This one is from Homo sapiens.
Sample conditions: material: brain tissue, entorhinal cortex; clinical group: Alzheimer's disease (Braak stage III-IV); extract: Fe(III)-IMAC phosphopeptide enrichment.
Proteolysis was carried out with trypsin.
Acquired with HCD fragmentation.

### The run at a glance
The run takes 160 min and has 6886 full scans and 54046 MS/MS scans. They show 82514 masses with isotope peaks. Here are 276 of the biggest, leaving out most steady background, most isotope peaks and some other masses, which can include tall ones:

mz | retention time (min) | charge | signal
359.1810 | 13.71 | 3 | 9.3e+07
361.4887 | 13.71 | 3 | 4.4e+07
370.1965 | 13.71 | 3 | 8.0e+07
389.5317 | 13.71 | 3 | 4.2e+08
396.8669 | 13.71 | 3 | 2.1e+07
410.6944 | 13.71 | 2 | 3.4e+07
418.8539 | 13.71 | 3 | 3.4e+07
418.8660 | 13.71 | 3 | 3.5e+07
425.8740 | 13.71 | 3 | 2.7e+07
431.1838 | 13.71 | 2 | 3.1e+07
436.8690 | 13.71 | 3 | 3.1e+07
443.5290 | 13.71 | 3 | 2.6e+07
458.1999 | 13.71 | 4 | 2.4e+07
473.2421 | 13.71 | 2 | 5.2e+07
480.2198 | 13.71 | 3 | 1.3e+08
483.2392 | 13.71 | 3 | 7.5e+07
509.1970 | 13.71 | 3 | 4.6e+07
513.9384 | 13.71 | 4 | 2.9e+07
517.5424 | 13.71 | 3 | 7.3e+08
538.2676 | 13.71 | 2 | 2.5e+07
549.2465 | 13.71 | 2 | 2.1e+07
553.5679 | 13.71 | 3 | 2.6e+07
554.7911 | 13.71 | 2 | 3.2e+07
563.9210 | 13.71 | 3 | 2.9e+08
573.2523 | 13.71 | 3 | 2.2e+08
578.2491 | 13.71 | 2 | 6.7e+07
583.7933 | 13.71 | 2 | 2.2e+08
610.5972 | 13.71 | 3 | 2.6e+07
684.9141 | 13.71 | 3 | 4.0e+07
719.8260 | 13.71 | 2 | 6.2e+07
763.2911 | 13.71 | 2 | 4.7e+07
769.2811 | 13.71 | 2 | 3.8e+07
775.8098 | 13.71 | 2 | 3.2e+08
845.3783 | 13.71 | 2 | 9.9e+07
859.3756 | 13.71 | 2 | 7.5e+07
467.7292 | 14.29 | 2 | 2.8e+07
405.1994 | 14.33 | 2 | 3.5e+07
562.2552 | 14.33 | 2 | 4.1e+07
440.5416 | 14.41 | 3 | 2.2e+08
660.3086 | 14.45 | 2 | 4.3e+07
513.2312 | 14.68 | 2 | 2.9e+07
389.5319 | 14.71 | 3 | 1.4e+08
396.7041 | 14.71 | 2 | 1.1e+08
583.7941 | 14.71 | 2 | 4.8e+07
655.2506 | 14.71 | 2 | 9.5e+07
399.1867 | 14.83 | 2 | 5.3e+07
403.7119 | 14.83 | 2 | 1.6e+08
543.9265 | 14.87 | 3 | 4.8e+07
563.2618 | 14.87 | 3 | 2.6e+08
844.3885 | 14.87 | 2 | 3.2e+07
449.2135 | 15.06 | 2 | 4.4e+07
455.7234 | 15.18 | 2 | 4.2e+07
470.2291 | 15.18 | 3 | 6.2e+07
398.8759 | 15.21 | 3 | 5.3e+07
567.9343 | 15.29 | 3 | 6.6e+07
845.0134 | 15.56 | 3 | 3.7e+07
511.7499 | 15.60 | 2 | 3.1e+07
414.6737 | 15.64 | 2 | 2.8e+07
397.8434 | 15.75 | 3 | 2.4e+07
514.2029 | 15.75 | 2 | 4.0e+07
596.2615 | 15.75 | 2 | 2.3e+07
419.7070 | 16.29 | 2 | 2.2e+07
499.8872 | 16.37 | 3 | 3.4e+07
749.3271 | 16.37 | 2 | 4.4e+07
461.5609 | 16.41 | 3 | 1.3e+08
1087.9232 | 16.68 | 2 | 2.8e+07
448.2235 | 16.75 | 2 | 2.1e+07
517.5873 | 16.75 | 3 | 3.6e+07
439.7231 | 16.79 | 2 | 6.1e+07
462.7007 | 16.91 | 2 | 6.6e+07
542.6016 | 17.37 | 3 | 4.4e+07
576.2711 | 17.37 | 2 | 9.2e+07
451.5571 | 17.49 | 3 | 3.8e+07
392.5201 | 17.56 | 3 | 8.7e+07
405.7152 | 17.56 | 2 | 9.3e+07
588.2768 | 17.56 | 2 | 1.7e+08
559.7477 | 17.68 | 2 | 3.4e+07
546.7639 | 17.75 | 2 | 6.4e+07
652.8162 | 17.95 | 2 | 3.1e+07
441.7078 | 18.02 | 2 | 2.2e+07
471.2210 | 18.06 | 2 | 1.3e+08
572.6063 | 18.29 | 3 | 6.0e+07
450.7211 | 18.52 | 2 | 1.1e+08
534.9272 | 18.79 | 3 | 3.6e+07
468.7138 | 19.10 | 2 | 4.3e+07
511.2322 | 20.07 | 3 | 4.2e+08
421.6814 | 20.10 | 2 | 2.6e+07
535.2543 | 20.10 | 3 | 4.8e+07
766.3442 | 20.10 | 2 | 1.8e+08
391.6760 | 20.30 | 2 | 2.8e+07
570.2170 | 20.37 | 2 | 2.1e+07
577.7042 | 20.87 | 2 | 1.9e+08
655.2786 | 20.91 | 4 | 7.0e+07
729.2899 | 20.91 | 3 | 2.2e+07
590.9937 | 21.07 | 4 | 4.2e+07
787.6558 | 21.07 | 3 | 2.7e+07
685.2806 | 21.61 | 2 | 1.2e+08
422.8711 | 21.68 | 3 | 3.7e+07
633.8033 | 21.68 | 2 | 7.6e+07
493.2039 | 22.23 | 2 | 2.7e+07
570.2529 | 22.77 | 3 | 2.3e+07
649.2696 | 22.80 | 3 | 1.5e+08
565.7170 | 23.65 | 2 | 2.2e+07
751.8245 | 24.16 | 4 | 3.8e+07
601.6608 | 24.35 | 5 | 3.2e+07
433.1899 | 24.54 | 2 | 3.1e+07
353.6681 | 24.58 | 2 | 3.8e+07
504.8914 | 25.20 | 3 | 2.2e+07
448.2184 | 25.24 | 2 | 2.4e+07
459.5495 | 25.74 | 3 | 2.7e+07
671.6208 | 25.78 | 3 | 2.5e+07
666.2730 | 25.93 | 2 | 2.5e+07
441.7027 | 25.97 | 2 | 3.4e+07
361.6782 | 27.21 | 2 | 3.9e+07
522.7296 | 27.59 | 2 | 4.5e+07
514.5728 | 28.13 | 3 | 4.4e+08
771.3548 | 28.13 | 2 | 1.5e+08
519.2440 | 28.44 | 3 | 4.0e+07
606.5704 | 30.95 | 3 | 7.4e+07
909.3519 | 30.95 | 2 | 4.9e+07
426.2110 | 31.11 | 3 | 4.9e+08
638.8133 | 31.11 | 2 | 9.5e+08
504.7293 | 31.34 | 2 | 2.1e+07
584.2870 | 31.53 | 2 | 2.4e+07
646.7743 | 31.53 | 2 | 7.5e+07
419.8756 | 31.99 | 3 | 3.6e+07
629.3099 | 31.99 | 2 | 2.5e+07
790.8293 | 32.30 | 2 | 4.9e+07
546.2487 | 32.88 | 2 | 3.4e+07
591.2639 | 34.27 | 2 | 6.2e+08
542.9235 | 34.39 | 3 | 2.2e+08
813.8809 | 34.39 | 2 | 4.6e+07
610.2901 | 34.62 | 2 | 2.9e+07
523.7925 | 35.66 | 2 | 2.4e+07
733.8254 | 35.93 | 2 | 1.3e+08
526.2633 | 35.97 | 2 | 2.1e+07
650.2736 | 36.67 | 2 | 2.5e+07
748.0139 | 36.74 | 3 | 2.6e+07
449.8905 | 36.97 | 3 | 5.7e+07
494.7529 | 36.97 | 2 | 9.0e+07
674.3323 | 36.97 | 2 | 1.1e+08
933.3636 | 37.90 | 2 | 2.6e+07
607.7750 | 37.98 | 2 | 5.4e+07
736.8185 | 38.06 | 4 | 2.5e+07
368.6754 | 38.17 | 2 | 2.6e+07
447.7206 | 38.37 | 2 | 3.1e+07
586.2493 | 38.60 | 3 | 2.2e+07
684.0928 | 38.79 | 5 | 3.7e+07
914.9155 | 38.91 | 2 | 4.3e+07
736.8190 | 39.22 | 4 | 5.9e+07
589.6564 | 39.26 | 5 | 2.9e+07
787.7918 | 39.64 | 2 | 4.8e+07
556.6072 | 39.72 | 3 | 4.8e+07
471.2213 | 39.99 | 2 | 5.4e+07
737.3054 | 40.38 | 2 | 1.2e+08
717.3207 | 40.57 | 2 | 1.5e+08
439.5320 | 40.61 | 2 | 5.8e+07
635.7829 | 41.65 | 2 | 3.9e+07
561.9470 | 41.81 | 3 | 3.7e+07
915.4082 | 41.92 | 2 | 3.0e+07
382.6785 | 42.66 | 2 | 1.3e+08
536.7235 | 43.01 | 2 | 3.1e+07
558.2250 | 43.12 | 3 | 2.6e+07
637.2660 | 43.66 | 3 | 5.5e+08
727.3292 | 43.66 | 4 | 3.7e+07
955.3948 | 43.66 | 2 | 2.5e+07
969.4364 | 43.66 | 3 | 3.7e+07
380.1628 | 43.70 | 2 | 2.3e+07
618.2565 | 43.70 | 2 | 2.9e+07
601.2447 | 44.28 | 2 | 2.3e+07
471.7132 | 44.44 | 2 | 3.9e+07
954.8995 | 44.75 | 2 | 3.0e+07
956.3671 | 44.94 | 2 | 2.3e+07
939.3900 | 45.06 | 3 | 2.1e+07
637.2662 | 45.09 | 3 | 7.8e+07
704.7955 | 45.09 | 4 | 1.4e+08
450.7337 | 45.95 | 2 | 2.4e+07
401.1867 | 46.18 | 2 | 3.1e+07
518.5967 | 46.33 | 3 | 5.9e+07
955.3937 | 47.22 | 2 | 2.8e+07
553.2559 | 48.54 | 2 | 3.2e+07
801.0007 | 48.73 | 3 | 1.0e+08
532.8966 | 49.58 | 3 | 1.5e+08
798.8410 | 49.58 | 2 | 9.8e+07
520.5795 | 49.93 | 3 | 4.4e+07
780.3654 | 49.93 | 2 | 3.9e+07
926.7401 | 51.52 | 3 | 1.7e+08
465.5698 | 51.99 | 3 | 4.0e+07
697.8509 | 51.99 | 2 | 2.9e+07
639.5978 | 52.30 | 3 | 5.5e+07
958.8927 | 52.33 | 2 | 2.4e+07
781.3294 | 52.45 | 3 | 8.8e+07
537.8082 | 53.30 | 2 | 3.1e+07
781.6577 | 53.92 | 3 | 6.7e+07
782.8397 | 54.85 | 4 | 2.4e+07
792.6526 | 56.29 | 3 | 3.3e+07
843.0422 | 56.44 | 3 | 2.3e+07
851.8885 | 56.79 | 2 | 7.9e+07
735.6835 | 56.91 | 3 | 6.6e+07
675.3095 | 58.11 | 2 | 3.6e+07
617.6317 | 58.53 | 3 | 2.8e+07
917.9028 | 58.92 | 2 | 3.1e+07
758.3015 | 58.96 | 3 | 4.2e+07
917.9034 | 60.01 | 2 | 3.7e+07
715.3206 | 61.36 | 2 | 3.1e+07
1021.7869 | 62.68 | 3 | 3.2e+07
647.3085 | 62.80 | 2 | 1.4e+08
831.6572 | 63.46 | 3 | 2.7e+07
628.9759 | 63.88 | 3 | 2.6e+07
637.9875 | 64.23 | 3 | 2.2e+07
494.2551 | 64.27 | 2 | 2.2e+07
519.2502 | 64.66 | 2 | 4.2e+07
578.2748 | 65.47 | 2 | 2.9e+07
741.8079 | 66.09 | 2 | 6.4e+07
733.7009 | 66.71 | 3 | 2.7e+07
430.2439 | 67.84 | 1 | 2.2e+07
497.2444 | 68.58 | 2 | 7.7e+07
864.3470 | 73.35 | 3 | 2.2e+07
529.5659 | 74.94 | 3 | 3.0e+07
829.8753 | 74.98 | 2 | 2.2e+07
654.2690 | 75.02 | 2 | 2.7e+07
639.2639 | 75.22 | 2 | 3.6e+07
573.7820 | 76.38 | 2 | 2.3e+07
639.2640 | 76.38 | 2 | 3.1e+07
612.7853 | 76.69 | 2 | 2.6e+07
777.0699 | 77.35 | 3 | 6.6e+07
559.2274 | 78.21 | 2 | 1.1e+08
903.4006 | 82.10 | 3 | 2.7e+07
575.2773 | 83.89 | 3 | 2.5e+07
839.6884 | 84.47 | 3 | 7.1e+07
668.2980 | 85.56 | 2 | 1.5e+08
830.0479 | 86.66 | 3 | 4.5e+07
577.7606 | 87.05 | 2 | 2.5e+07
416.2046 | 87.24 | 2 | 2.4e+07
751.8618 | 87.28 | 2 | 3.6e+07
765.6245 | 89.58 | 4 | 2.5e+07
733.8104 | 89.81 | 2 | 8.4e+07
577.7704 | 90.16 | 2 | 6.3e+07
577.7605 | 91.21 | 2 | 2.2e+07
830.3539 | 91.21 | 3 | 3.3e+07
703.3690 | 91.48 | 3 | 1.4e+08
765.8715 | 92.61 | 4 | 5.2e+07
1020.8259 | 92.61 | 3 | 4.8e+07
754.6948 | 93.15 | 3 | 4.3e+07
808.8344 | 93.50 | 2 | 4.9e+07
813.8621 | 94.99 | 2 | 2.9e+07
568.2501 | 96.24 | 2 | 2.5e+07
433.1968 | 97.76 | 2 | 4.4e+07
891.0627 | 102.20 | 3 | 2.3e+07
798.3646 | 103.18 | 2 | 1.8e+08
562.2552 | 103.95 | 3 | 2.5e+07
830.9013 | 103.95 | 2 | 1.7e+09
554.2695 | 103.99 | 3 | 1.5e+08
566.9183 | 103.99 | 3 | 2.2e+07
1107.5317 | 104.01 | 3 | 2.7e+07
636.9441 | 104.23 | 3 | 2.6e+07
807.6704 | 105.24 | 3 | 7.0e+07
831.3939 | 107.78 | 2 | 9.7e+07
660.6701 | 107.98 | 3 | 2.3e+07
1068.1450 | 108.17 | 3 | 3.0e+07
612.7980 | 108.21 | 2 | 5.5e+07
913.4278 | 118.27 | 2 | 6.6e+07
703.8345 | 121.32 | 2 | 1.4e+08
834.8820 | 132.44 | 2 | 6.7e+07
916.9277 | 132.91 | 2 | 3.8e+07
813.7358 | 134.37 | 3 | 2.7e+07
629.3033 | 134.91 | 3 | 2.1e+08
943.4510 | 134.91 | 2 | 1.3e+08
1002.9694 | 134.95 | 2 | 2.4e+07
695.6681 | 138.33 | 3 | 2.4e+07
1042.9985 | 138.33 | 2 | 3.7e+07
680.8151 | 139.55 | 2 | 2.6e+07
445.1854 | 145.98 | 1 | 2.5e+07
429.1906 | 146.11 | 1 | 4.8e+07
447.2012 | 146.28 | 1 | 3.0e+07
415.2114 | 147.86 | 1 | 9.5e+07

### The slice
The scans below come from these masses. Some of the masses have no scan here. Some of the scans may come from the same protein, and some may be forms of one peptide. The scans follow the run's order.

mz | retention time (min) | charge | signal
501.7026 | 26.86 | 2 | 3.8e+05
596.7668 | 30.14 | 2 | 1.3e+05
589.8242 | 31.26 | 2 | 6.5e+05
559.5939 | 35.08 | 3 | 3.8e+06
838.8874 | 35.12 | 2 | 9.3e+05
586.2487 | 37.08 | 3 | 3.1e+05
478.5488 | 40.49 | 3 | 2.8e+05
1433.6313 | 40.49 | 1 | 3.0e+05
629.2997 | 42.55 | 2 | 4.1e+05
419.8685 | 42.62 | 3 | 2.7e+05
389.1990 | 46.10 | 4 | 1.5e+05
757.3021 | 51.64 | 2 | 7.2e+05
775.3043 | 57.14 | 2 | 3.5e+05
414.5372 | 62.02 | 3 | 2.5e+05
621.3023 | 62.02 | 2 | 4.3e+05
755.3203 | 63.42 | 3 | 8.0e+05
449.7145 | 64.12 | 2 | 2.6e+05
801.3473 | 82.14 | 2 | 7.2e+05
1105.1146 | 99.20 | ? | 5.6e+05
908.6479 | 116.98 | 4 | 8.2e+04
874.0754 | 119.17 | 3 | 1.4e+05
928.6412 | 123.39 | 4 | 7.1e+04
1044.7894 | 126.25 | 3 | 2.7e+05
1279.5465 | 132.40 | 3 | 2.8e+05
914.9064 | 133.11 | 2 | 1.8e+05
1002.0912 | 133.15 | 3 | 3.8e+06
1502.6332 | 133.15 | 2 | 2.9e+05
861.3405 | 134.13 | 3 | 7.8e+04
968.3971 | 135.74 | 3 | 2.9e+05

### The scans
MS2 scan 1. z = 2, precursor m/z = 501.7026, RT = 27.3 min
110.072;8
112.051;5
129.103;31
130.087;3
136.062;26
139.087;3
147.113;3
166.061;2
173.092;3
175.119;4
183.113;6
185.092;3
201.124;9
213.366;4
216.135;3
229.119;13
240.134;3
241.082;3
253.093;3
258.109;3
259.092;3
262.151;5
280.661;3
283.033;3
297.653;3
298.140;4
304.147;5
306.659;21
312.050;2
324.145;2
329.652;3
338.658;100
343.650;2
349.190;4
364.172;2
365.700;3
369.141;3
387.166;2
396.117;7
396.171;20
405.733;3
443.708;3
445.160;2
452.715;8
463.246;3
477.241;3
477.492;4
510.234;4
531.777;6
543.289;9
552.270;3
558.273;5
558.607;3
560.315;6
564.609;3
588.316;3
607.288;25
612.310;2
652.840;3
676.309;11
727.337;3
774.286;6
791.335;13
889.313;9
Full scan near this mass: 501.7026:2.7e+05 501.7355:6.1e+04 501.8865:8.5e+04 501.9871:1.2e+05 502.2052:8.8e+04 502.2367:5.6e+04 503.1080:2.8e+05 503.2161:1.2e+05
Potential peptides:
#1 LDS(+79.97)PTM(+15.99)SR (0.99)
Protein: Sodium/hydrogen exchanger 1 (SLC9A1, P19634)
Marked peaks: y6-H3PO4 2+ 338.658; y5 607.288; y7-H3PO4 2+ 396.171; y7-H3PO4 791.335; b2 229.119; y6-H3PO4 676.309; a2 201.124; y7 889.313; y5-CH4SO 543.289; precursor-H3PO4 2+ 452.715; b3 396.117; y6 774.286; y5 2+ 304.147; y2 262.151; y4 510.234; b3-H3PO4 298.140; y1 175.119; internal DS(+79.97) 283.033; y7 2+ 445.160

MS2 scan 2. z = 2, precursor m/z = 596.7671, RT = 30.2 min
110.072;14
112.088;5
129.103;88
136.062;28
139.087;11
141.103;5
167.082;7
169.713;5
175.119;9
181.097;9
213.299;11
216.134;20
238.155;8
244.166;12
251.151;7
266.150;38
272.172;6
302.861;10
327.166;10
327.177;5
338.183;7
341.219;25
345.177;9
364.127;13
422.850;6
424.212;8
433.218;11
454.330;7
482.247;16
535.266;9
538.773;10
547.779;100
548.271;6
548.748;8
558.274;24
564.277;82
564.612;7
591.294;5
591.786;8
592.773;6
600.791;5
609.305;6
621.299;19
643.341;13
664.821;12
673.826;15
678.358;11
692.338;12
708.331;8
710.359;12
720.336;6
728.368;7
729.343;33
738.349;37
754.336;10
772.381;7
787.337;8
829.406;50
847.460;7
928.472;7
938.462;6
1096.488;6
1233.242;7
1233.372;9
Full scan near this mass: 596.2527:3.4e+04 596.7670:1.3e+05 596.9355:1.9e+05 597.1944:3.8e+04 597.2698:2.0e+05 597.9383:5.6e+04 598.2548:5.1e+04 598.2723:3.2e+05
Potential peptides:
#1 S(+79.97)PVGEGTGSPPK (0.99)
Protein: Alpha-adducin (ADD1, P35611)
Marked peaks: precursor-H3PO4 2+ 547.779; y1-H2O 129.103; y9 829.406; b3-H3PO4 266.150; y3 341.219; y7 643.341; b3 364.127; y2 244.166; b9-H3PO4 754.336; b2-H3PO4 167.082; y10 928.472; y8 772.381

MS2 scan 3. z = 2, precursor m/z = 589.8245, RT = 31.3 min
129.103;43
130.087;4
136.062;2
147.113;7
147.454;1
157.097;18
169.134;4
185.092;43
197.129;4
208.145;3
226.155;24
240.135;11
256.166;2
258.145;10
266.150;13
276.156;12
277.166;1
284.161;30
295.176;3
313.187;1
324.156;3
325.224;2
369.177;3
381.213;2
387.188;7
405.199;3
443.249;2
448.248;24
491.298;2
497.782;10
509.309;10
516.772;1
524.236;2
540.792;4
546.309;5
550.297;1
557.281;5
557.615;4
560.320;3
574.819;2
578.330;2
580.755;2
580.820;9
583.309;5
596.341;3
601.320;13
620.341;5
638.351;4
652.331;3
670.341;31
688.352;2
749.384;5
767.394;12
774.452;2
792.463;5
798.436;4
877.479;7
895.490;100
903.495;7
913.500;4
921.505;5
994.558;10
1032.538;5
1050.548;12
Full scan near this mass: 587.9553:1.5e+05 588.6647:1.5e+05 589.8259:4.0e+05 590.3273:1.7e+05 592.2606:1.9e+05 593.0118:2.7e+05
Potential peptides:
#1 SPVEGLGRAHR (0.90)
Protein: U5 small nuclear ribonucleoprotein TSSC4 (TSSC4, Q9Y5U2)
Marked peaks: y8 895.490; b2 185.092; b3 284.161; y8 2+ 448.248; a2 157.097; b3-H2O 266.150; y9 994.558; y9 2+ 497.782; precursor-H2O 2+ 580.820; y8-H2O 877.479; y10 2+ 546.309; b6 583.309; internal PV 197.129; internal PV-CO 169.134; y5 596.341; a3 256.166

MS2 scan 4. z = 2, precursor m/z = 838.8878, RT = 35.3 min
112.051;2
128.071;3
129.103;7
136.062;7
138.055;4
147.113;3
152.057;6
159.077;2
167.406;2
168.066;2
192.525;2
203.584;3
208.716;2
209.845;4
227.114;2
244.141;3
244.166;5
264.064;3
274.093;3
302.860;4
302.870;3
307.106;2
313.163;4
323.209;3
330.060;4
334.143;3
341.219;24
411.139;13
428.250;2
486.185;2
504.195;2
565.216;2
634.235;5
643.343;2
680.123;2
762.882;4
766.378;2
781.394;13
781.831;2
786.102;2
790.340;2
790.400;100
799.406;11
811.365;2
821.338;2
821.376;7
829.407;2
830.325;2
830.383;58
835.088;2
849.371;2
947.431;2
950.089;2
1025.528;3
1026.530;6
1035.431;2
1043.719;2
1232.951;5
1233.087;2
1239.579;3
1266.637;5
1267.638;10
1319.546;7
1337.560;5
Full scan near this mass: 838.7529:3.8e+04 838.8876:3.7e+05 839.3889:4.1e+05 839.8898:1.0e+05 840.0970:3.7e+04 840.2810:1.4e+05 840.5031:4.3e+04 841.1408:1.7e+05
Compared with scan 2, this peptide measures about 484.24 Da heavier. Shared peaks include that scan's y2, y3, y7 and y9.
Potential peptides:
#1 SRS(+79.97)PGSPVGEGTGSPPK (0.98)
Protein: Alpha-adducin (ADD1, P35611)
Marked peaks: y3 341.219; b3 411.139; y1-H2O 129.103; y2 244.166; y14 1266.637; b6-H2O 634.235; b3-H3PO4 313.163; y11 1025.528; b2 244.141; y3-H2O 323.209; y1 147.113; b5 565.216; y9 829.407; y4 428.250; y7 643.343; b2-NH3 227.114

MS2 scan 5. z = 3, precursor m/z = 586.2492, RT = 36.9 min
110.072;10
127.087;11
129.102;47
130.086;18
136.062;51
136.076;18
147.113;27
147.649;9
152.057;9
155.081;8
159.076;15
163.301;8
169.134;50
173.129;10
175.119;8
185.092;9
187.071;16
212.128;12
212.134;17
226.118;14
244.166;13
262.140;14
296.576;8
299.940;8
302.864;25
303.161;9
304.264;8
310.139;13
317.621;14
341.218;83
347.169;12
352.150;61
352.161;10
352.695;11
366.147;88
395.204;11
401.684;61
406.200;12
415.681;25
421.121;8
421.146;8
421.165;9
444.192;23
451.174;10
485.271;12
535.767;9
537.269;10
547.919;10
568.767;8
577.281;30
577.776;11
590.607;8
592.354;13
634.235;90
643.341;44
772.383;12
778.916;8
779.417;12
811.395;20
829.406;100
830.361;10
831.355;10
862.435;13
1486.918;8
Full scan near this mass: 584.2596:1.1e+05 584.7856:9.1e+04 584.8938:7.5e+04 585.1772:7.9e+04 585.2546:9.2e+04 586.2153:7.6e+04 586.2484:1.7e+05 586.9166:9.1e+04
Compared with scan 4, this peptide measures about 79.96 Da heavier. The peaks in common include scan 4's y1, y2, y3, y7 and y9.
Potential peptides:
#1 SRS(+79.97)PGS(+79.97)PVGEGTGSPPK (0.65)
#2 S(+79.97)RSPGS(+79.97)PVGEGTGSPPK (0.25)
#3 S(+79.97)RS(+79.97)PGSPVGEGTGSPPK (0.10)
Protein: Alpha-adducin (ADD1, P35611)
Marked peaks (best match): y9 829.406; b6-H3PO4 634.235; b7-H3PO4 2+ 366.147; y3 341.218; y1-H2O 129.102; y7 643.341; y1 147.113; b8-H3PO4 2+ 415.681; b9-H3PO4 2+ 444.192; y9-H2O 811.395; y1-NH3 130.086; internal GE 187.071; internal GT 159.076; b6-H3PO4 2+ 317.621; y2 244.166; y9-H2O 2+ 406.200; y5 485.271; y8 772.383; internal PG-CO 127.087; b8-H3PO4 830.361; internal SP 185.092; internal GS(+79.97)PV 421.146; internal PG 155.081

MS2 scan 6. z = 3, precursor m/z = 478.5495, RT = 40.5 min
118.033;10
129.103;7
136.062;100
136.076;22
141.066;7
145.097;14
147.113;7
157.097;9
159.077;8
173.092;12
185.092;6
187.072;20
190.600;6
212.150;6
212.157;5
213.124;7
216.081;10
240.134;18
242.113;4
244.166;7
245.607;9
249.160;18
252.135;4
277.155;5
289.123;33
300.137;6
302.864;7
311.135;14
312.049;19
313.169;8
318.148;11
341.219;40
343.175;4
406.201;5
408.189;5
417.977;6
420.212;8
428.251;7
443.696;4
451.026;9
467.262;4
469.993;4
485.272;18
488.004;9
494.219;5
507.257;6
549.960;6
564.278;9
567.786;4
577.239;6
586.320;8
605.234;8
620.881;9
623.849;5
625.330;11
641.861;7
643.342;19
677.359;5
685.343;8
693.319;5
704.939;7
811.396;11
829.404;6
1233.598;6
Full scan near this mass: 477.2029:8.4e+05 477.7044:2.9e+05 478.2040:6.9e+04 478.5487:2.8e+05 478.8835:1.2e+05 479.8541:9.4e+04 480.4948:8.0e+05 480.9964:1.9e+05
Compared with scan 2, the neutral mass is about 241.11 Da heavier. Shared peaks include scan 2's y2, y3, y7 and y9. Shifted by that mass: scan 2's b3 to 605.234 (b6 here).
Potential peptides:
#1 SPGS(+79.97)PVGEGTGSPPK (0.95)
Protein: Alpha-adducin (ADD1, P35611)
Marked peaks: y3 341.219; y7 643.342; y5 485.272; b4-H3PO4 311.135; y9-H2O 811.396; y7-H2O 625.330; a2 157.097; b7-H3PO4 564.278; y7-H2O 2+ 313.169; b6 605.234; y6 586.320; y1 147.113; y2 244.166; y4 428.251; y1-H2O 129.103; y9 829.404; b6-H3PO4 507.257; b2 185.092; a6 577.239; b5-H3PO4 408.189; b8-H3PO4 693.319; y9-H2O 2+ 406.201; b3 242.113; y5-H2O 467.262

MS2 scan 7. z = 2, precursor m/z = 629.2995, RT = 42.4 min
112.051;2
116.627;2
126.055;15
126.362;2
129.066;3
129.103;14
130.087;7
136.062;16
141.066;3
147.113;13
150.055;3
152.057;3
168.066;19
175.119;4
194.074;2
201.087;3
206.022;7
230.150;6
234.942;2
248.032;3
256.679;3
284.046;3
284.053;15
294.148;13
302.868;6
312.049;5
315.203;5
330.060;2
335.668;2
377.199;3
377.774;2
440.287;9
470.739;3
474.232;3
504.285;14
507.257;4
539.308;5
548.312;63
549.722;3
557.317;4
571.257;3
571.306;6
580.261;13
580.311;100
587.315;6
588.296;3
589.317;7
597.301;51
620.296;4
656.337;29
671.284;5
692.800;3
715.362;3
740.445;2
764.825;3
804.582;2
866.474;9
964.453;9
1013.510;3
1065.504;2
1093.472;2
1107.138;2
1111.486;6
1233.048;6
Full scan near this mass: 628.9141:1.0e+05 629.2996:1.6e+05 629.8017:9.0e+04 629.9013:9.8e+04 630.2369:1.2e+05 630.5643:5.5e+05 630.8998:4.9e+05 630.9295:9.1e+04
Potential peptides:
#1 STERLS(+79.97)PLM(+15.99)K (0.99)
Protein: Leucine-rich repeat-containing protein 7 (LRRC7, Q96NW7)
Marked peaks: precursor-H3PO4 2+ 580.311; precursor-CH4SO 2+ 597.301; b6-H3PO4 656.337; y4 504.285; y1-H2O 129.103; y2 294.148; y1 147.113; b8 964.453; b8-H3PO4 866.474; y4-CH4SO 440.287; y1-NH3 130.087; b9 1111.486; b5 587.315; y2-CH4SO 230.150; y5 671.284; b9-H3PO4 2+ 507.257; precursor-H2O 2+ 620.296; y7 2+ 470.739; b9-H3PO4 1013.510; b4 474.232; b7-H3PO4 2+ 377.199; b9-H2O 1093.472

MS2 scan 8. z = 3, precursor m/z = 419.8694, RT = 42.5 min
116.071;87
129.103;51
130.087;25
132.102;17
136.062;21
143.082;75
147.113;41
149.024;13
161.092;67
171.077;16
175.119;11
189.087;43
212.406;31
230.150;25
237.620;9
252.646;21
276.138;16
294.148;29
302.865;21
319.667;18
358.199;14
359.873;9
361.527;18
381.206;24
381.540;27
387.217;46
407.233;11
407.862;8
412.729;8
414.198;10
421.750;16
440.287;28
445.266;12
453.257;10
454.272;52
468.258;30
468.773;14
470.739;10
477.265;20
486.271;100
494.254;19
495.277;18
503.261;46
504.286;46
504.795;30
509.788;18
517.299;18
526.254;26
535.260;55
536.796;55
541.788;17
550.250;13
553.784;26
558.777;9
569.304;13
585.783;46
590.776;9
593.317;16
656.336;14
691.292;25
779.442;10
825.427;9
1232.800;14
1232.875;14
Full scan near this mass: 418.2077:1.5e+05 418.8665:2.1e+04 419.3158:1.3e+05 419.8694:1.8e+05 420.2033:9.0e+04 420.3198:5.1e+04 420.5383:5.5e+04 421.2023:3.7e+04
Same neutral mass as scan 7, at another charge and at about the same time. The peaks in common include that scan's y1, y2, y4 and y7 2+.
Potential peptides:
#1 STERLS(+79.97)PLM(+15.99)K (0.99)
Protein: Leucine-rich repeat-containing protein 7 (LRRC7, Q96NW7)
Marked peaks: y8-H3PO4 2+ 486.271; a2 161.092; y9-H3PO4 2+ 536.796; y8 2+ 535.260; y1-H2O 129.103; y9 2+ 585.783; y8-CH4SO 2+ 503.261; y4 504.286; b2 189.087; y1 147.113; y2 294.148; y4-CH4SO 440.287; y8-H2O 2+ 526.254; y9-CH4SO 2+ 553.784; y1-NH3 130.087; y2-CH4SO 230.150; y4 2+ 252.646; y7-H3PO4 2+ 421.750; y2-H2O 276.138; b2-H2O 171.077; b6-H3PO4 656.336; b5-H2O 569.304; y3 407.233; y7 2+ 470.739; b4 2+ 237.620

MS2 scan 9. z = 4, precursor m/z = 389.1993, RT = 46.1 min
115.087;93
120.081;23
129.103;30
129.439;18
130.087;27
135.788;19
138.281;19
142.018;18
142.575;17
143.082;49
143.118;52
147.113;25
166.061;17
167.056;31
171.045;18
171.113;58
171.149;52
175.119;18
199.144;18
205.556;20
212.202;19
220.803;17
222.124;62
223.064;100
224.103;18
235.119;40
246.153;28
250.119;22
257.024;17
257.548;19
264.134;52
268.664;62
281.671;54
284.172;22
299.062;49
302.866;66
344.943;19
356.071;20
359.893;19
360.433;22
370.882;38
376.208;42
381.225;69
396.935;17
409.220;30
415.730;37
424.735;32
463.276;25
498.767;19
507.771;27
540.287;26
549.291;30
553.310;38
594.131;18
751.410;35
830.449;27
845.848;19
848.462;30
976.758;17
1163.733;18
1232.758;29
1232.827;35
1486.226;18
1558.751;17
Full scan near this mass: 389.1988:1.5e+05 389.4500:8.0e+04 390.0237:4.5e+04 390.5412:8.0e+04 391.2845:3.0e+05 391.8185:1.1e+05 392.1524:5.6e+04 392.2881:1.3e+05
Potential peptides:
#1 AAVVTS(+79.97)PPPTTAPHK (0.95)
Protein: Alpha-adducin (ADD1, P35611)
Marked peaks: a2 115.087; y3 381.225; b2 143.082; y7 2+ 376.208; y5 553.310; y8-H2O 2+ 415.730; y7 751.410; y8 2+ 424.735; y8 848.462; y1-H2O 129.103; y1-NH3 130.087; y10-H3PO4 2+ 507.771; y8-H2O 830.449; y1 147.113; y2 284.172

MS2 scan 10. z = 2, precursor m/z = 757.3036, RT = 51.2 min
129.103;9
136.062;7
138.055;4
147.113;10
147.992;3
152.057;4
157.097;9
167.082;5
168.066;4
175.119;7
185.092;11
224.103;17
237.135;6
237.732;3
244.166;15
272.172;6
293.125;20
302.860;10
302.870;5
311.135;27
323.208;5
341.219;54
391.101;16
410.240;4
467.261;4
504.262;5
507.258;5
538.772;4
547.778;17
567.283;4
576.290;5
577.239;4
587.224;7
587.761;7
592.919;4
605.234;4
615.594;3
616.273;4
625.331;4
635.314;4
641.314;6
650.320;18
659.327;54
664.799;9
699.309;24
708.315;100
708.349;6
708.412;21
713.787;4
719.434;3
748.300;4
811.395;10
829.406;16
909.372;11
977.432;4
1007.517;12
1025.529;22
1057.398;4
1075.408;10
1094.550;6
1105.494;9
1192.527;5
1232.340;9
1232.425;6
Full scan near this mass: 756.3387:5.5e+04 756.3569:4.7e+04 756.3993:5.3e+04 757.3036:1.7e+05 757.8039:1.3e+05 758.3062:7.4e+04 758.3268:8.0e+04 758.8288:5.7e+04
Against scan 6, the neutral mass is about 79.97 Da heavier. Recurring here: scan 6's b6, y1, y2 and y3. Shifted by that mass: that scan's y9 to 909.372.
Potential peptides:
#1 S(+79.97)PGSPVGEGTGS(+79.97)PPK (0.75)
#2 SPGS(+79.97)PVGEGTGS(+79.97)PPK (0.20)
Protein: Alpha-adducin (ADD1, P35611)
Marked peaks (best match): precursor-H3PO4 2+ 708.315; y3 341.219; b4-H3PO4 311.135; y12-H3PO4 2+ 547.778; b3-H3PO4 224.103; b4-H2O 391.101; y2 244.166; y11-H3PO4 1007.517; y9 909.372; internal SP 185.092; b12-H3PO4 1075.408; y1 147.113; y9-H3PO4 811.395; y11 1105.494; y1-H2O 129.103; internal VG 157.097; y14-H2O 2+ 664.799; b6-H2O 587.224; y12-H2O 2+ 587.761; y12-H3PO4 1094.550; y13-H3PO4 2+ 576.290; y3-H2O 323.208; y11-H3PO4 2+ 504.262; b6-H3PO4 507.258; y12 1192.527; b2-H3PO4 167.082; y5-H3PO4 467.261; y13-H2O 2+ 616.273; y7-H3PO4 625.331; precursor-H2O 2+ 748.300; y4-H3PO4 410.240; b6 605.234; a6 577.239

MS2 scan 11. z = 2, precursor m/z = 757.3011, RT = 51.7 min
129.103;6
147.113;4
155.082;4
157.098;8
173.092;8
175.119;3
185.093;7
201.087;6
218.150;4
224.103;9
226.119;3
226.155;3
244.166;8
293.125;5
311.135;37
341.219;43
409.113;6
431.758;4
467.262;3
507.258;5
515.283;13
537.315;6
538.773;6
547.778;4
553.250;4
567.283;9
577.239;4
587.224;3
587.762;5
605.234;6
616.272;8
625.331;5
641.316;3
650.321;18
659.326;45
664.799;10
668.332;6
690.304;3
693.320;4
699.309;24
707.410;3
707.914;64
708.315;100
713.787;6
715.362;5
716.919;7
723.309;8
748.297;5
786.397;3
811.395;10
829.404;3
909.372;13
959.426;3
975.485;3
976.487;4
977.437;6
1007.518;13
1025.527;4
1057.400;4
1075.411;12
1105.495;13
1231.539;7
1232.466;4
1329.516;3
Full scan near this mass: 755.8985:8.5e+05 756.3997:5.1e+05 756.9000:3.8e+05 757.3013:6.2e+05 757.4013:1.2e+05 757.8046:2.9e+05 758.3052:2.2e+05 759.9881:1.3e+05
Compared with scan 6, the neutral mass is about 79.96 Da heavier. Recurring here: that scan's b2, b6, y1, y2 and y3. Shifted by that mass: scan 6's y7 to 723.309, y9 to 909.372.
Potential peptides:
#1 SPGS(+79.97)PVGEGTGS(+79.97)PPK (0.95)
Protein: Alpha-adducin (ADD1, P35611)
Marked peaks: precursor-H3PO4 2+ 708.315; y3 341.219; b4-H3PO4 311.135; y11-H3PO4 1007.518; y11 1105.495; y9 909.372; b12-H3PO4 1075.411; y14-H3PO4 2+ 664.799; y9-H3PO4 811.395; b3-H2O 224.103; y7 723.309; y2 244.166; a2 157.098; y13-H3PO4 2+ 616.272; y13-H3PO4 1231.539; b2 185.093; y1-H2O 129.103; b6 605.234; b4 409.113; y14 2+ 713.787; b6-H3PO4 507.258; y7-H3PO4 625.331; y12-H3PO4 2+ 587.762; precursor-H2O 2+ 748.297; y11 2+ 553.250; a6 577.239; y1 147.113; internal PG 155.082; b8-H3PO4 693.320; y2-H2O 226.155; b6-H2O 587.224; y13 1329.516; y5-H3PO4 467.262

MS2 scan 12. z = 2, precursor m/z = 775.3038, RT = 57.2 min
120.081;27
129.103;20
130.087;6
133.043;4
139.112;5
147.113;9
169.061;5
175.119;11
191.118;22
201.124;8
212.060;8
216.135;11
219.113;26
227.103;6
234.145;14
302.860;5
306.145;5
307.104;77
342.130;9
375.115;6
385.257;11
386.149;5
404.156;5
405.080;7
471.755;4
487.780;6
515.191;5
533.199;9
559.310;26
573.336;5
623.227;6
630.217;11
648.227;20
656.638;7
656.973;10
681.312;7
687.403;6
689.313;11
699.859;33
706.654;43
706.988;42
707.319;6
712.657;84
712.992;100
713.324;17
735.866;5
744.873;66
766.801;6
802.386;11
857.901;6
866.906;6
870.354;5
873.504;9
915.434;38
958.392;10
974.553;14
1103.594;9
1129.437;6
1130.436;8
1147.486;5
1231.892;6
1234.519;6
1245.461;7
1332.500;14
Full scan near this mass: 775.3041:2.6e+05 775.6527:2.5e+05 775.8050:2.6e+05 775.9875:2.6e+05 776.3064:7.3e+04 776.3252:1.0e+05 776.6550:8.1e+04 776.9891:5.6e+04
Potential peptides:
#1 FASDGDSGTC(+57.02)S(+79.97)PLR (0.55)
#2 FASDGDSGT(+79.97)C(+57.02)SPLR (0.05)
Protein: Alpha-adducin (ADD1, P35611), if the peptide is right
Marked peaks (best match): imm F 120.081; b2 219.113; a2 191.118; y3 385.257; y1 175.119; y10 isotope 1130.436; y10 1129.437; y7 870.354; b3 306.145; imm C(cam) 133.043

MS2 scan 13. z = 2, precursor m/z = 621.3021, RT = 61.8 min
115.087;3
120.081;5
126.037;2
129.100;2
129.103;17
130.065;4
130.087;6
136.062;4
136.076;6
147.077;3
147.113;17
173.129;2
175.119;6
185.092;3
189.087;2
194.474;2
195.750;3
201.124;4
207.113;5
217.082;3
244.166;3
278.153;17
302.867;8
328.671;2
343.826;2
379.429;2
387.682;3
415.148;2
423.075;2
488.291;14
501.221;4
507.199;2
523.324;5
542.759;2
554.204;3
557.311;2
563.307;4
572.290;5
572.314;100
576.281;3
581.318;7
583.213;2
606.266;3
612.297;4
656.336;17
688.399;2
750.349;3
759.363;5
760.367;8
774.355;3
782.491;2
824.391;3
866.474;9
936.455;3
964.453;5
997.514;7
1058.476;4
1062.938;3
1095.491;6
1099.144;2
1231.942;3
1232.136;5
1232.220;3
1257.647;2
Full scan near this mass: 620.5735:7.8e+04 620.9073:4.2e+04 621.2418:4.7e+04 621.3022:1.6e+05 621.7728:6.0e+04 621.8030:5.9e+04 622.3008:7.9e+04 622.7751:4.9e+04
Against scan 7, the neutral mass is about 15.99 Da lighter. The peaks in common include that scan's b8 and y1. Shifted by that mass: scan 7's b9 to 1095.491, y2 to 278.153, y4 to 488.291.
Potential peptides:
#1 STERLS(+79.97)PLMK (0.90)
#2 S(+79.97)TERLSPLMK (0.05)
Protein: Leucine-rich repeat-containing protein 7 (LRRC7, Q96NW7)
Marked peaks (best match): precursor-H3PO4 2+ 572.314; y2 278.153; y1 147.113; b6-H3PO4 656.336; y1-H2O 129.103; y4 488.291; b8-H3PO4 866.474; b9-H3PO4 997.514; b9 1095.491; y1-NH3 130.087; b8 964.453; precursor-H2O 2+ 612.297; a8 936.455; b2 189.087; y5-H3PO4 557.311; b6-H3PO4 2+ 328.671

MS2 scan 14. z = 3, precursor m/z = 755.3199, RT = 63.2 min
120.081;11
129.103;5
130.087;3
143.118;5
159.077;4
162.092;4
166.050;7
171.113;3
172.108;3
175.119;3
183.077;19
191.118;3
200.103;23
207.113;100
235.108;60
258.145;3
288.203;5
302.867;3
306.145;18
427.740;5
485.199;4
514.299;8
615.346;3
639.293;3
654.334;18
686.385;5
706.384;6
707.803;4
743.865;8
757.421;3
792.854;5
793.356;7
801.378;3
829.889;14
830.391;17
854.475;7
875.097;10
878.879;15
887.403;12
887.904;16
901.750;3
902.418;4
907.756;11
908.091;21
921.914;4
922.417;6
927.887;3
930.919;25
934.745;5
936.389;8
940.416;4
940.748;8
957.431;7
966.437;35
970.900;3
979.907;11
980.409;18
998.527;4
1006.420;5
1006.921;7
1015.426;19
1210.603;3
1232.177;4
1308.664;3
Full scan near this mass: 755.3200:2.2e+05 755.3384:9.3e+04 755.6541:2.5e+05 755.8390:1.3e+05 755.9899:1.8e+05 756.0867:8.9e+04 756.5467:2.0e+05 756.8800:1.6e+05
Potential peptides:
#1 SFASDGDSGTC(+57.02)S(+79.97)PLRHSFQK (0.40)
#2 SFASDGDSGTC(+57.02)SPLRHS(+79.97)FQK (0.35)
#3 SFASDGDS(+79.97)GTC(+57.02)SPLRHSFQK (0.10)
Protein: Alpha-adducin (ADD1, P35611)
Marked peaks (best match): a2 207.113; b2 235.108; y18-H3PO4 2+ 966.437; y17-H3PO4 2+ 930.919; y18 2+ 1015.426; b3 306.145; y17 2+ isotope 980.409; y15-H3PO4 2+ isotope 830.391; y16-H3PO4 2+ isotope 887.904; y15 2+ 878.879; y15-H3PO4 2+ 829.889; y16-H3PO4 2+ 887.403; y17 2+ 979.907; imm F 120.081; y16 2+ 936.389; y13-H3PO4 2+ 743.865; y18-NH3 2+ 1006.921; y13 2+ isotope 793.356; y1-H2O 129.103; y13 2+ 792.854; y18-H2O 2+ 1006.420; internal AS 159.077; y16-NH3 2+ 927.887; y14-H3PO4 2+ 801.378; y17-H2O 2+ 970.900; y1-NH3 130.087; y2-NH3 258.145

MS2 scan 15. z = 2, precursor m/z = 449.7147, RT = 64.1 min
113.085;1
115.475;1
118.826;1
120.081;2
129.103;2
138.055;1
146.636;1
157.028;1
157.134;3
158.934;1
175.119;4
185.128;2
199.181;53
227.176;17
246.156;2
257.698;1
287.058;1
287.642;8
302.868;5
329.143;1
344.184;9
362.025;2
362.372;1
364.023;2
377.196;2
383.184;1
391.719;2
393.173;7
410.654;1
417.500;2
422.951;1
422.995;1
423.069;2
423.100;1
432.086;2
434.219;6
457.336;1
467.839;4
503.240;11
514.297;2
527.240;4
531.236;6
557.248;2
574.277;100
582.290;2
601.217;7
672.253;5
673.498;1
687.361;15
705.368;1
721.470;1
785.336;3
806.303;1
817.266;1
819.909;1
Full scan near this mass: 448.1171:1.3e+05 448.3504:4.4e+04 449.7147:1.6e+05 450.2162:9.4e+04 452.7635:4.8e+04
Potential peptides:
#1 LLGAS(+79.97)MAR (0.75)
#2 LLAGS(+79.97)MAR (0.20)
Protein: Polypeptide N-acetylgalactosaminyltransferase-like 6 (GALNTL6, Q49A17), if the peptide is right
Marked peaks (best match): y6-H3PO4 574.277; a2 199.181; b2 227.176; y7-H3PO4 687.361; y7-H3PO4 2+ 344.184; y6-H3PO4 2+ 287.642; y7 2+ 393.173; y6 672.253; y1 175.119; y7 785.336; y2 246.156; y3 377.196

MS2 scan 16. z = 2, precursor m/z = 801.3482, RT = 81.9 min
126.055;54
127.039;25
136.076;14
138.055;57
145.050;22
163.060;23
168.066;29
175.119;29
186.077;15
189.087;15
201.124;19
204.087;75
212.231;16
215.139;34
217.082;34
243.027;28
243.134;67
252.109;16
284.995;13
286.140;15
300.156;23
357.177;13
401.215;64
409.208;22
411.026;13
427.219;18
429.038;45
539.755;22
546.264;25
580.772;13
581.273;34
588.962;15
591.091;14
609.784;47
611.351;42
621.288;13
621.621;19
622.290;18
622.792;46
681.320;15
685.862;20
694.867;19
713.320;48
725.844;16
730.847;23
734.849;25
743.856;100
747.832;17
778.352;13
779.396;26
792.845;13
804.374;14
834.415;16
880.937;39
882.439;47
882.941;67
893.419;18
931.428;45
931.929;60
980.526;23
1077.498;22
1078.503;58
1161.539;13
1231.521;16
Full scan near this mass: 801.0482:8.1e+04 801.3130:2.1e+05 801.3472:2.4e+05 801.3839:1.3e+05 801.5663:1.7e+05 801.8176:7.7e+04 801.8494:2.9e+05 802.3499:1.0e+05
Potential peptides:
#1 LETT(+79.97)PTTS(+79.97)PLPER (0.90)
#2 LET(+79.97)TPTTS(+79.97)PLPER (0.05)
Protein: Leucine-rich repeat-containing protein 7 (LRRC7, Q96NW7)
Marked peaks (best match): b2 243.134; y3 401.215; y5 611.351; a2 215.139; y1 175.119; y9 1077.498; b4-H3PO4 427.219; y10-H3PO4 2+ 580.772; y6 778.352

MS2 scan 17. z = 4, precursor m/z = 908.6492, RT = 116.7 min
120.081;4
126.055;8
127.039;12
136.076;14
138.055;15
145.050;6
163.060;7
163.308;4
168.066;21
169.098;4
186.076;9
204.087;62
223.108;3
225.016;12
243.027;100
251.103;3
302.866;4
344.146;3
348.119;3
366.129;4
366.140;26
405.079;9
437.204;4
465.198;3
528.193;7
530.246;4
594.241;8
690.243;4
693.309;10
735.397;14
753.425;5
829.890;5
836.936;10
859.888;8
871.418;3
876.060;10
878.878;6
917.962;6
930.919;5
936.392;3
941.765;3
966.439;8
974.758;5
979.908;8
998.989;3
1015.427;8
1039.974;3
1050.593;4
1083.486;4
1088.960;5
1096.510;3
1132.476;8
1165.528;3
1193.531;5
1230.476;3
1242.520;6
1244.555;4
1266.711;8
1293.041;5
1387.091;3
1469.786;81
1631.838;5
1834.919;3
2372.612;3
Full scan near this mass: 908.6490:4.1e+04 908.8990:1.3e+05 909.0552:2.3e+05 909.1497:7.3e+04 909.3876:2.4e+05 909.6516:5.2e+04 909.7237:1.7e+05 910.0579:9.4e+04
Potential peptides:
#1 YSDVEVPASVTGYSFASDGDSGTC(+57.02)S(+79.97)PLRHSFQK (0.40)
#2 YSDVEVPASVTGYSFASDGDSGTC(+57.02)SPLRHS(+79.97)FQK (0.30)
#3 YSDVEVPASVTGYSFASDGDS(+79.97)GTC(+57.02)SPLRHSFQK (0.10)
Protein: Alpha-adducin (ADD1, P35611)
Marked peaks (best match): imm Y 136.076; b6 693.309; y18-H3PO4 2+ 966.439; b5 594.241; y20 2+ 1132.476; y18 2+ 1015.427; y17 2+ 979.908; y22 2+ 1242.520; y15 2+ 878.878; y22-H3PO4 2+ 1193.531; y23 2+ 1293.041; y17-H3PO4 2+ 930.919; y19 2+ 1088.960; y15-H3PO4 2+ 829.890; y20-H3PO4 2+ 1083.486; a4 437.204; b3 366.129; imm F 120.081; b4 465.198; b2 251.103; y16 2+ 936.392; y19-H3PO4 2+ 1039.974; internal DVE 344.146; a2 223.108; b3-H2O 348.119

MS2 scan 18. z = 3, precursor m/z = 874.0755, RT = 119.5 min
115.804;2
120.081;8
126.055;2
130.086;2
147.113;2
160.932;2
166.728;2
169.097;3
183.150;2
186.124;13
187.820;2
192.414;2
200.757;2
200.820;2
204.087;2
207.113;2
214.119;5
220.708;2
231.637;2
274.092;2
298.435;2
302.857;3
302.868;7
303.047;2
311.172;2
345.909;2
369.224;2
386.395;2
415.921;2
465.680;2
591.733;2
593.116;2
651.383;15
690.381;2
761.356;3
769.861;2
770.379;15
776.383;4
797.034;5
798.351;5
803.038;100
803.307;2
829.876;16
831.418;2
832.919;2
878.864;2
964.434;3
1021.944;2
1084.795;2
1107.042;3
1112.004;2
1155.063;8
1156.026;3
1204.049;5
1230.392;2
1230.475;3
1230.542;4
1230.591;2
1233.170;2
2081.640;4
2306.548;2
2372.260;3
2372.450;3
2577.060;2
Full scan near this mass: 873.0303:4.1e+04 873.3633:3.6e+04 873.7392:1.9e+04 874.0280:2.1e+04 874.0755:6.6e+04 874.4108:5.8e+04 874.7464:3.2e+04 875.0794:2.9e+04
Potential peptides:
#1 NVPPGLDEYNPFSDSRT(+79.97)PPPGGVK (0.40)
#2 NVPPGLDEYNPFSDS(+79.97)RTPPPGGVK (0.25)
#3 NVPPGLDEYNPFS(+79.97)DSRTPPPGGVK (0.25)
Protein: Secretory carrier-associated membrane protein 1 (SCAMP1, O15126)
Marked peaks (best match): y22 3+ 803.038; y7 651.383; a2 186.124; imm F 120.081; y22-H3PO4 2+ 1155.063; y22 2+ 1204.049; b2 214.119; y17 2+ 964.434; y14 2+ 761.356; y1 147.113; b3 311.172; y18 2+ 1021.944; y1-NH3 130.086

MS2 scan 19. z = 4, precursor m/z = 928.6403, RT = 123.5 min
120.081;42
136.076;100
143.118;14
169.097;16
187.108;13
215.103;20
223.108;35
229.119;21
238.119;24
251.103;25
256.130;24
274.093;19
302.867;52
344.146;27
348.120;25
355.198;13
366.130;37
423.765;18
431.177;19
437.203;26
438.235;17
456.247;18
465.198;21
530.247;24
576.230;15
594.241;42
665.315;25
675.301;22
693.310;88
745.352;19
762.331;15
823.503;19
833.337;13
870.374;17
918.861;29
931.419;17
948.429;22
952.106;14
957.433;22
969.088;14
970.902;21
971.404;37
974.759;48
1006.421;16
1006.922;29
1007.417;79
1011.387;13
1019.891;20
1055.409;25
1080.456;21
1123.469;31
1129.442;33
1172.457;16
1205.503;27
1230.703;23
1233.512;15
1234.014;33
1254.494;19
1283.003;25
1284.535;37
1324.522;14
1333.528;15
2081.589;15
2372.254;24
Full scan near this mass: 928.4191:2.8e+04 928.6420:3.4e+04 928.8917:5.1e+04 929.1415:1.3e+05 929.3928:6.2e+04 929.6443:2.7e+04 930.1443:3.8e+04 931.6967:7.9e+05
Potential peptides:
#1 YSDVEVPASVTGYSFASDGDSGTC(+57.02)S(+79.97)PLRHS(+79.97)FQK (0.30)
#2 YSDVEVPASVTGYSFASDGDS(+79.97)GTC(+57.02)S(+79.97)PLRHSFQK (0.25)
#3 YSDVEVPASVTGYSFASDGDS(+79.97)GTC(+57.02)SPLRHS(+79.97)FQK (0.10)
#4 YSDVEVPASVTGYSFASDGDSGT(+79.97)C(+57.02)S(+79.97)PLRHSFQK (0.10)
Protein: Alpha-adducin (ADD1, P35611), if the peptide is right
Marked peaks (best match): imm Y 136.076; b6 693.310; imm F 120.081; b5 594.241; b3 366.130; y17-H3PO4 2+ isotope 971.404; a2 223.108; y22-H3PO4 2+ isotope 1234.014; y20-H3PO4 2+ 1123.469; y18-H3PO4 2+ isotope 1006.922; y15 2+ 918.861; internal DVE 344.146; a4 437.203; a6 665.315; b2 251.103; y18 2+ 1055.409; b3-H2O 348.120; internal PAS-H2O 238.119; internal PAS 256.130; b6-H2O 675.301; b9 948.429; y17-H3PO4 2+ 970.902; internal VE 229.119; b4 465.198; internal DV 215.103; y17 2+ 1019.891; internal SDVE 431.177; internal PASVT 456.247; y20 2+ 1172.457; y18-H3PO4 2+ 1006.421; internal PA 169.097; b5-H2O 576.230; y22-H3PO4 2+ 1233.512; y23-NH3 2+ 1324.522; y17-NH3 2+ 1011.387; internal SV 187.108; internal VPAS 355.198

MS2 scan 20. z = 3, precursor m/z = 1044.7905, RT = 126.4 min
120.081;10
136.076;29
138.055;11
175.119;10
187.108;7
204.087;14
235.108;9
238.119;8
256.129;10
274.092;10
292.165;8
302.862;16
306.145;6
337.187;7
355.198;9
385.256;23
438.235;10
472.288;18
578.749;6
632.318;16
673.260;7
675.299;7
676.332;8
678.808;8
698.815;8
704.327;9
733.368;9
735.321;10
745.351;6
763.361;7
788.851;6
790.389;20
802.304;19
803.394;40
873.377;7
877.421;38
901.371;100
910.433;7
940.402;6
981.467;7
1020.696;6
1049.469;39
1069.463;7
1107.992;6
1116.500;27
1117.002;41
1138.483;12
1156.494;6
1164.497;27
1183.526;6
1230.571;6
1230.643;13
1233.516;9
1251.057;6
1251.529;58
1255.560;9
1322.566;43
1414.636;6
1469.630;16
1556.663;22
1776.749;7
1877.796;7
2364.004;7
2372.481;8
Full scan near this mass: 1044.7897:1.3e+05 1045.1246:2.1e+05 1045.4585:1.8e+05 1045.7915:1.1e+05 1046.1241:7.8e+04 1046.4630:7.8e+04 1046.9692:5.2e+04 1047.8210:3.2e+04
Potential peptides:
#1 KYS(+79.97)DVEVPASVTGYSFASDGDSGTC(+57.02)SPLR (0.95)
Protein: Alpha-adducin (ADD1, P35611)
Marked peaks: b7 901.371; y12 1251.529; y13 1322.566; y22 2+ isotope 1117.002; b7-H3PO4 803.394; y10 1049.469; y8 877.421; imm Y 136.076; y22 2+ 1116.500; y11 1164.497; y3 385.256; y15 1556.663; y7 790.389; b6 802.304; y4 472.288; y5 632.318; y14 1469.630; b10-H2O 1138.483; y1 175.119; imm F 120.081; internal PAS 256.129; y14 2+ 735.321; internal VPAS 355.198; y12-H2O 1233.516; b11 1255.560; b6-H3PO4 704.327; internal SF 235.108; y6 733.368; b2 292.165; internal PAS-H2O 238.119; b12 2+ 678.808; b5 673.260; b9 1069.463; a7 873.377; y18 1877.796; internal SV 187.108; y17 1776.749; internal SFA 306.145; y22-NH3 2+ 1107.992; b10 1156.494; b14 2+ 788.851; b10 2+ 578.749

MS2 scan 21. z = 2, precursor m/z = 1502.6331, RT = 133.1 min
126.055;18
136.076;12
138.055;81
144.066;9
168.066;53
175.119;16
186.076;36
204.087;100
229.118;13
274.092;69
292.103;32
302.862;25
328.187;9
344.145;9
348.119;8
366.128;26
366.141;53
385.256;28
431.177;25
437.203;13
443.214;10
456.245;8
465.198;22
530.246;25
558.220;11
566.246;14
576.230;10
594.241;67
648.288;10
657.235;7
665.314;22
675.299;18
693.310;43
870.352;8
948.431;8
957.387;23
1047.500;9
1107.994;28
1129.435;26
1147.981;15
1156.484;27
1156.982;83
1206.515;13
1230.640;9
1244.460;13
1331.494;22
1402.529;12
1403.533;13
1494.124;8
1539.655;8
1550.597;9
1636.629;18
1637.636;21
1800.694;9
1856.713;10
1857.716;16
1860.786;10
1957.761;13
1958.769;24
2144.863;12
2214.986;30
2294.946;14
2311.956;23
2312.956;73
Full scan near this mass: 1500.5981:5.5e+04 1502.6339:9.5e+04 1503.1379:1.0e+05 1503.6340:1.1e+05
Potential peptides:
#1 YSDVEVPASVTGYSFASDGDSGTC(+57.02)S(+79.97)PLR (0.90)
#2 YSDVEVPASVTGYSFASDGDSGT(+79.97)C(+57.02)SPLR (0.05)
Protein: Alpha-adducin (ADD1, P35611)
Marked peaks (best match): b5 594.241; b6 693.310; y3 385.256; y22 2+ 1156.484; y10 1129.435; b3 366.128; internal SDVE 431.177; y18 isotope 1958.769; y8 957.387; y22 2311.956; a6 665.314; b4 465.198; y12 1331.494; y15 isotope 1637.636; b6-H2O 675.299; y15 1636.629; y1 175.119; y17 isotope 1857.716; y22-NH3 2294.946; a5 566.246; a4 437.203; y18 1957.761; y13 isotope 1403.533; y11 1244.460; imm Y 136.076; y13 1402.529; b5-H2O 576.230; y17 1856.713; internal DVEV 443.214; internal VEV 328.187; internal DVE 344.145; b10 1047.500; precursor-NH3 2+ 1494.124; y7 870.352; b3-H2O 348.119; internal PASVT 456.245; b9 948.431

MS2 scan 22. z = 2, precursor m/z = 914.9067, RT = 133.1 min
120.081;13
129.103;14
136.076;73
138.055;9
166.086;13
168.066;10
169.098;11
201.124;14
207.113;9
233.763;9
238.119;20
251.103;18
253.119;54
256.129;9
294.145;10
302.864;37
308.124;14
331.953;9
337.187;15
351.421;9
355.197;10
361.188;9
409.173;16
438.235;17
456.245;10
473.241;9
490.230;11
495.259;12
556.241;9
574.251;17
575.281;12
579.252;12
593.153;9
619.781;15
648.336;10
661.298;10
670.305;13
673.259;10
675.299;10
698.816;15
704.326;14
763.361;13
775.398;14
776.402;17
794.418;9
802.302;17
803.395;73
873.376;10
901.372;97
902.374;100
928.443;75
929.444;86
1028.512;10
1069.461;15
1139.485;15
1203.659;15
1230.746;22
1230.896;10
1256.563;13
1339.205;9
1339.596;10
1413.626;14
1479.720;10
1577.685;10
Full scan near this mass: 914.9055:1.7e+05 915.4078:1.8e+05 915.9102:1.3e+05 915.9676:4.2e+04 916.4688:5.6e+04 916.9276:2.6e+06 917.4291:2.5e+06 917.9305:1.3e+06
Compared with scan 20, this peptide measures about 1303.55 Da lighter. Recurring here: that scan's b5, b6, b7 and b9. Moved by the same mass: that scan's y15 to 253.119 (y2 here), y18 to 574.251 (y5 here).
Potential peptides:
#1 KYS(+79.97)DVEVPASVTGYSF (0.99)
Protein: Alpha-adducin (ADD1, P35611)
Marked peaks: b7 isotope 902.374; b7 901.372; y9 isotope 929.444; y9 928.443; b7-H3PO4 803.395; imm Y 136.076; y2 253.119; internal PAS-H2O 238.119; internal YS 251.103; y5 574.251; b6 802.302; internal TGYS 409.173; b9 1069.461; internal VT 201.124; internal GYS 308.124; b6-H3PO4 704.326; b13 1413.626; y1 166.086; imm F 120.081; b5-H3PO4 575.281; internal PA 169.098; b5 673.259; internal PASVT 456.245; internal VPAS 355.197; a7 873.376; internal PAS 256.129; b3-H3PO4 361.188; y5-H2O 556.241

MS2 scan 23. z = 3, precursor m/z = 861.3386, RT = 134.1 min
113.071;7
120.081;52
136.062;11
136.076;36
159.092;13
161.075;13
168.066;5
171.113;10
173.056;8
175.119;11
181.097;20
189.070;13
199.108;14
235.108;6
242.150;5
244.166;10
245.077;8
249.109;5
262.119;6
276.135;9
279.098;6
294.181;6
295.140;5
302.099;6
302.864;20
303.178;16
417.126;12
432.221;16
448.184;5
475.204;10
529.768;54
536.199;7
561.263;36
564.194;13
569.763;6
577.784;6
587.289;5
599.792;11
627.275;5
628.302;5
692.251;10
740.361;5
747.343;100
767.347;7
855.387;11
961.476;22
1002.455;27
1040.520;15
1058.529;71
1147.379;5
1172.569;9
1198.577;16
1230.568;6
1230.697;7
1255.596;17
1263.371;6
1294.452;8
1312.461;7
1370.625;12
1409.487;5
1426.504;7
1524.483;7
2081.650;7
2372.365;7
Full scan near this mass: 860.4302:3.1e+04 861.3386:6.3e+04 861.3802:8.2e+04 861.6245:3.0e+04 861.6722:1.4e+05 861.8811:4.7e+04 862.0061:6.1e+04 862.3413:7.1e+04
Potential peptides:
#1 GDEDFQSDS(+79.97)DSFNPTLWEEQR (0.45)
#2 GDEDFQS(+79.97)DSDSFNPTLWEEQR (0.30)
#3 GDEDFQSDSDS(+79.97)FNPTLWEEQR (0.25)
Protein: Leucine-rich repeat-containing protein 7 (LRRC7, Q96NW7)
Marked peaks (best match): y5 747.343; y8 1058.529; y8 2+ 529.768; imm F 120.081; y4 561.263; y7 961.476; internal PT-H2O 181.097; y2 303.178; y3 432.221; y8-H2O 1040.520; internal PT 199.108; b5 564.194; imm W 159.092; b4 417.126; y1 175.119; internal PT-CO 171.113; b6 692.251; y9 1172.569; internal FQ 276.135; internal DE 245.077; b2 173.056; b12-H3PO4 1312.461; b13-H3PO4 1426.504; b13 1524.483; a5 536.199; y9-H2O 2+ 577.784; internal SF 235.108; b3 302.099; internal FN 262.119; b11 1263.371

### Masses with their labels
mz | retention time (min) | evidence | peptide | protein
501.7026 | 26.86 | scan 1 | LDS(+79.97)PTM(+15.99)SR | SLC9A1
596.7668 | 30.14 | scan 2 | S(+79.97)PVGEGTGSPPK | ADD1
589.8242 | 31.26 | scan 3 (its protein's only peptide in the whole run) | SPVEGLGRAHR | TSSC4 (rests on one peptide)
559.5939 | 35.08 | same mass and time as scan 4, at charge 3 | SRS(+79.97)PGSPVGEGTGSPPK | ADD1
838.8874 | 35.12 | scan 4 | SRS(+79.97)PGSPVGEGTGSPPK | ADD1
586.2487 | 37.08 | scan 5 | SRS(+79.97)PGS(+79.97)PVGEGTGSPPK (site uncertain) | ADD1
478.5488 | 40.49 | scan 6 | SPGS(+79.97)PVGEGTGSPPK | ADD1
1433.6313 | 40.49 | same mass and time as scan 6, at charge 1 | SPGS(+79.97)PVGEGTGSPPK | ADD1
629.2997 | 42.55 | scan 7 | STERLS(+79.97)PLM(+15.99)K | LRRC7
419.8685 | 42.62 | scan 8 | STERLS(+79.97)PLM(+15.99)K | LRRC7
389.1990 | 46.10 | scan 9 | AAVVTS(+79.97)PPPTTAPHK | ADD1
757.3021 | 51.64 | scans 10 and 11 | SPGS(+79.97)PVGEGTGS(+79.97)PPK | ADD1
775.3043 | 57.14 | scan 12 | FASDGDSGTC(+57.02)S(+79.97)PLR (uncertain) | ADD1, if the peptide is right
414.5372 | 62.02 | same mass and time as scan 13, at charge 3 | STERLS(+79.97)PLMK (site uncertain) | LRRC7
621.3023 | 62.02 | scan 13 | STERLS(+79.97)PLMK (site uncertain) | LRRC7
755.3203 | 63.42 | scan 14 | SFASDGDSGTC(+57.02)S(+79.97)PLRHSFQK (site uncertain) | ADD1
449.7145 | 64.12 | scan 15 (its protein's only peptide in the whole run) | LLGAS(+79.97)MAR (uncertain) | GALNTL6, if the peptide is right (rests on one peptide)
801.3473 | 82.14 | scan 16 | LETT(+79.97)PTTS(+79.97)PLPER (site uncertain) | LRRC7
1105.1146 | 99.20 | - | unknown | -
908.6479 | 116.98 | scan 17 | YSDVEVPASVTGYSFASDGDSGTC(+57.02)S(+79.97)PLRHSFQK (site uncertain) | ADD1
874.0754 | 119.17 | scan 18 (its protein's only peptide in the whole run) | NVPPGLDEYNPFSDSRT(+79.97)PPPGGVK (site uncertain) | SCAMP1 (rests on one peptide)
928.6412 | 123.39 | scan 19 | YSDVEVPASVTGYSFASDGDSGTC(+57.02)S(+79.97)PLRHS(+79.97)FQK (only a guess) | ADD1, if the peptide is right
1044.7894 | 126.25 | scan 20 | KYS(+79.97)DVEVPASVTGYSFASDGDSGTC(+57.02)SPLR | ADD1
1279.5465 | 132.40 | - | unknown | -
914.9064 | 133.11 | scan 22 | KYS(+79.97)DVEVPASVTGYSF | ADD1
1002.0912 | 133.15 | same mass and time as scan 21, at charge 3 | YSDVEVPASVTGYSFASDGDSGTC(+57.02)S(+79.97)PLR (site uncertain) | ADD1
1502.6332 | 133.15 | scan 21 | YSDVEVPASVTGYSFASDGDSGTC(+57.02)S(+79.97)PLR (site uncertain) | ADD1
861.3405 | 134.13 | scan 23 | GDEDFQSDS(+79.97)DSFNPTLWEEQR (site uncertain) | LRRC7
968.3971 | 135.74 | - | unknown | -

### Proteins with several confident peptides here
- Scans 2, 4, 5, 6, 9, 10, 11, 14, 17, 20, 21 and 22: 9 peptides of Alpha-adducin (ADD1, P35611). These scans cover residues 7-21, 353-369 and 406-439 of its 737 residues. Scans 12 and 19 may belong here too.
- Scans 7, 8, 13, 16 and 23: 3 peptides of Leucine-rich repeat-containing protein 7 (LRRC7, Q96NW7). These scans cover residues 433-453, 862-874 and 928-937 of its 1537 residues.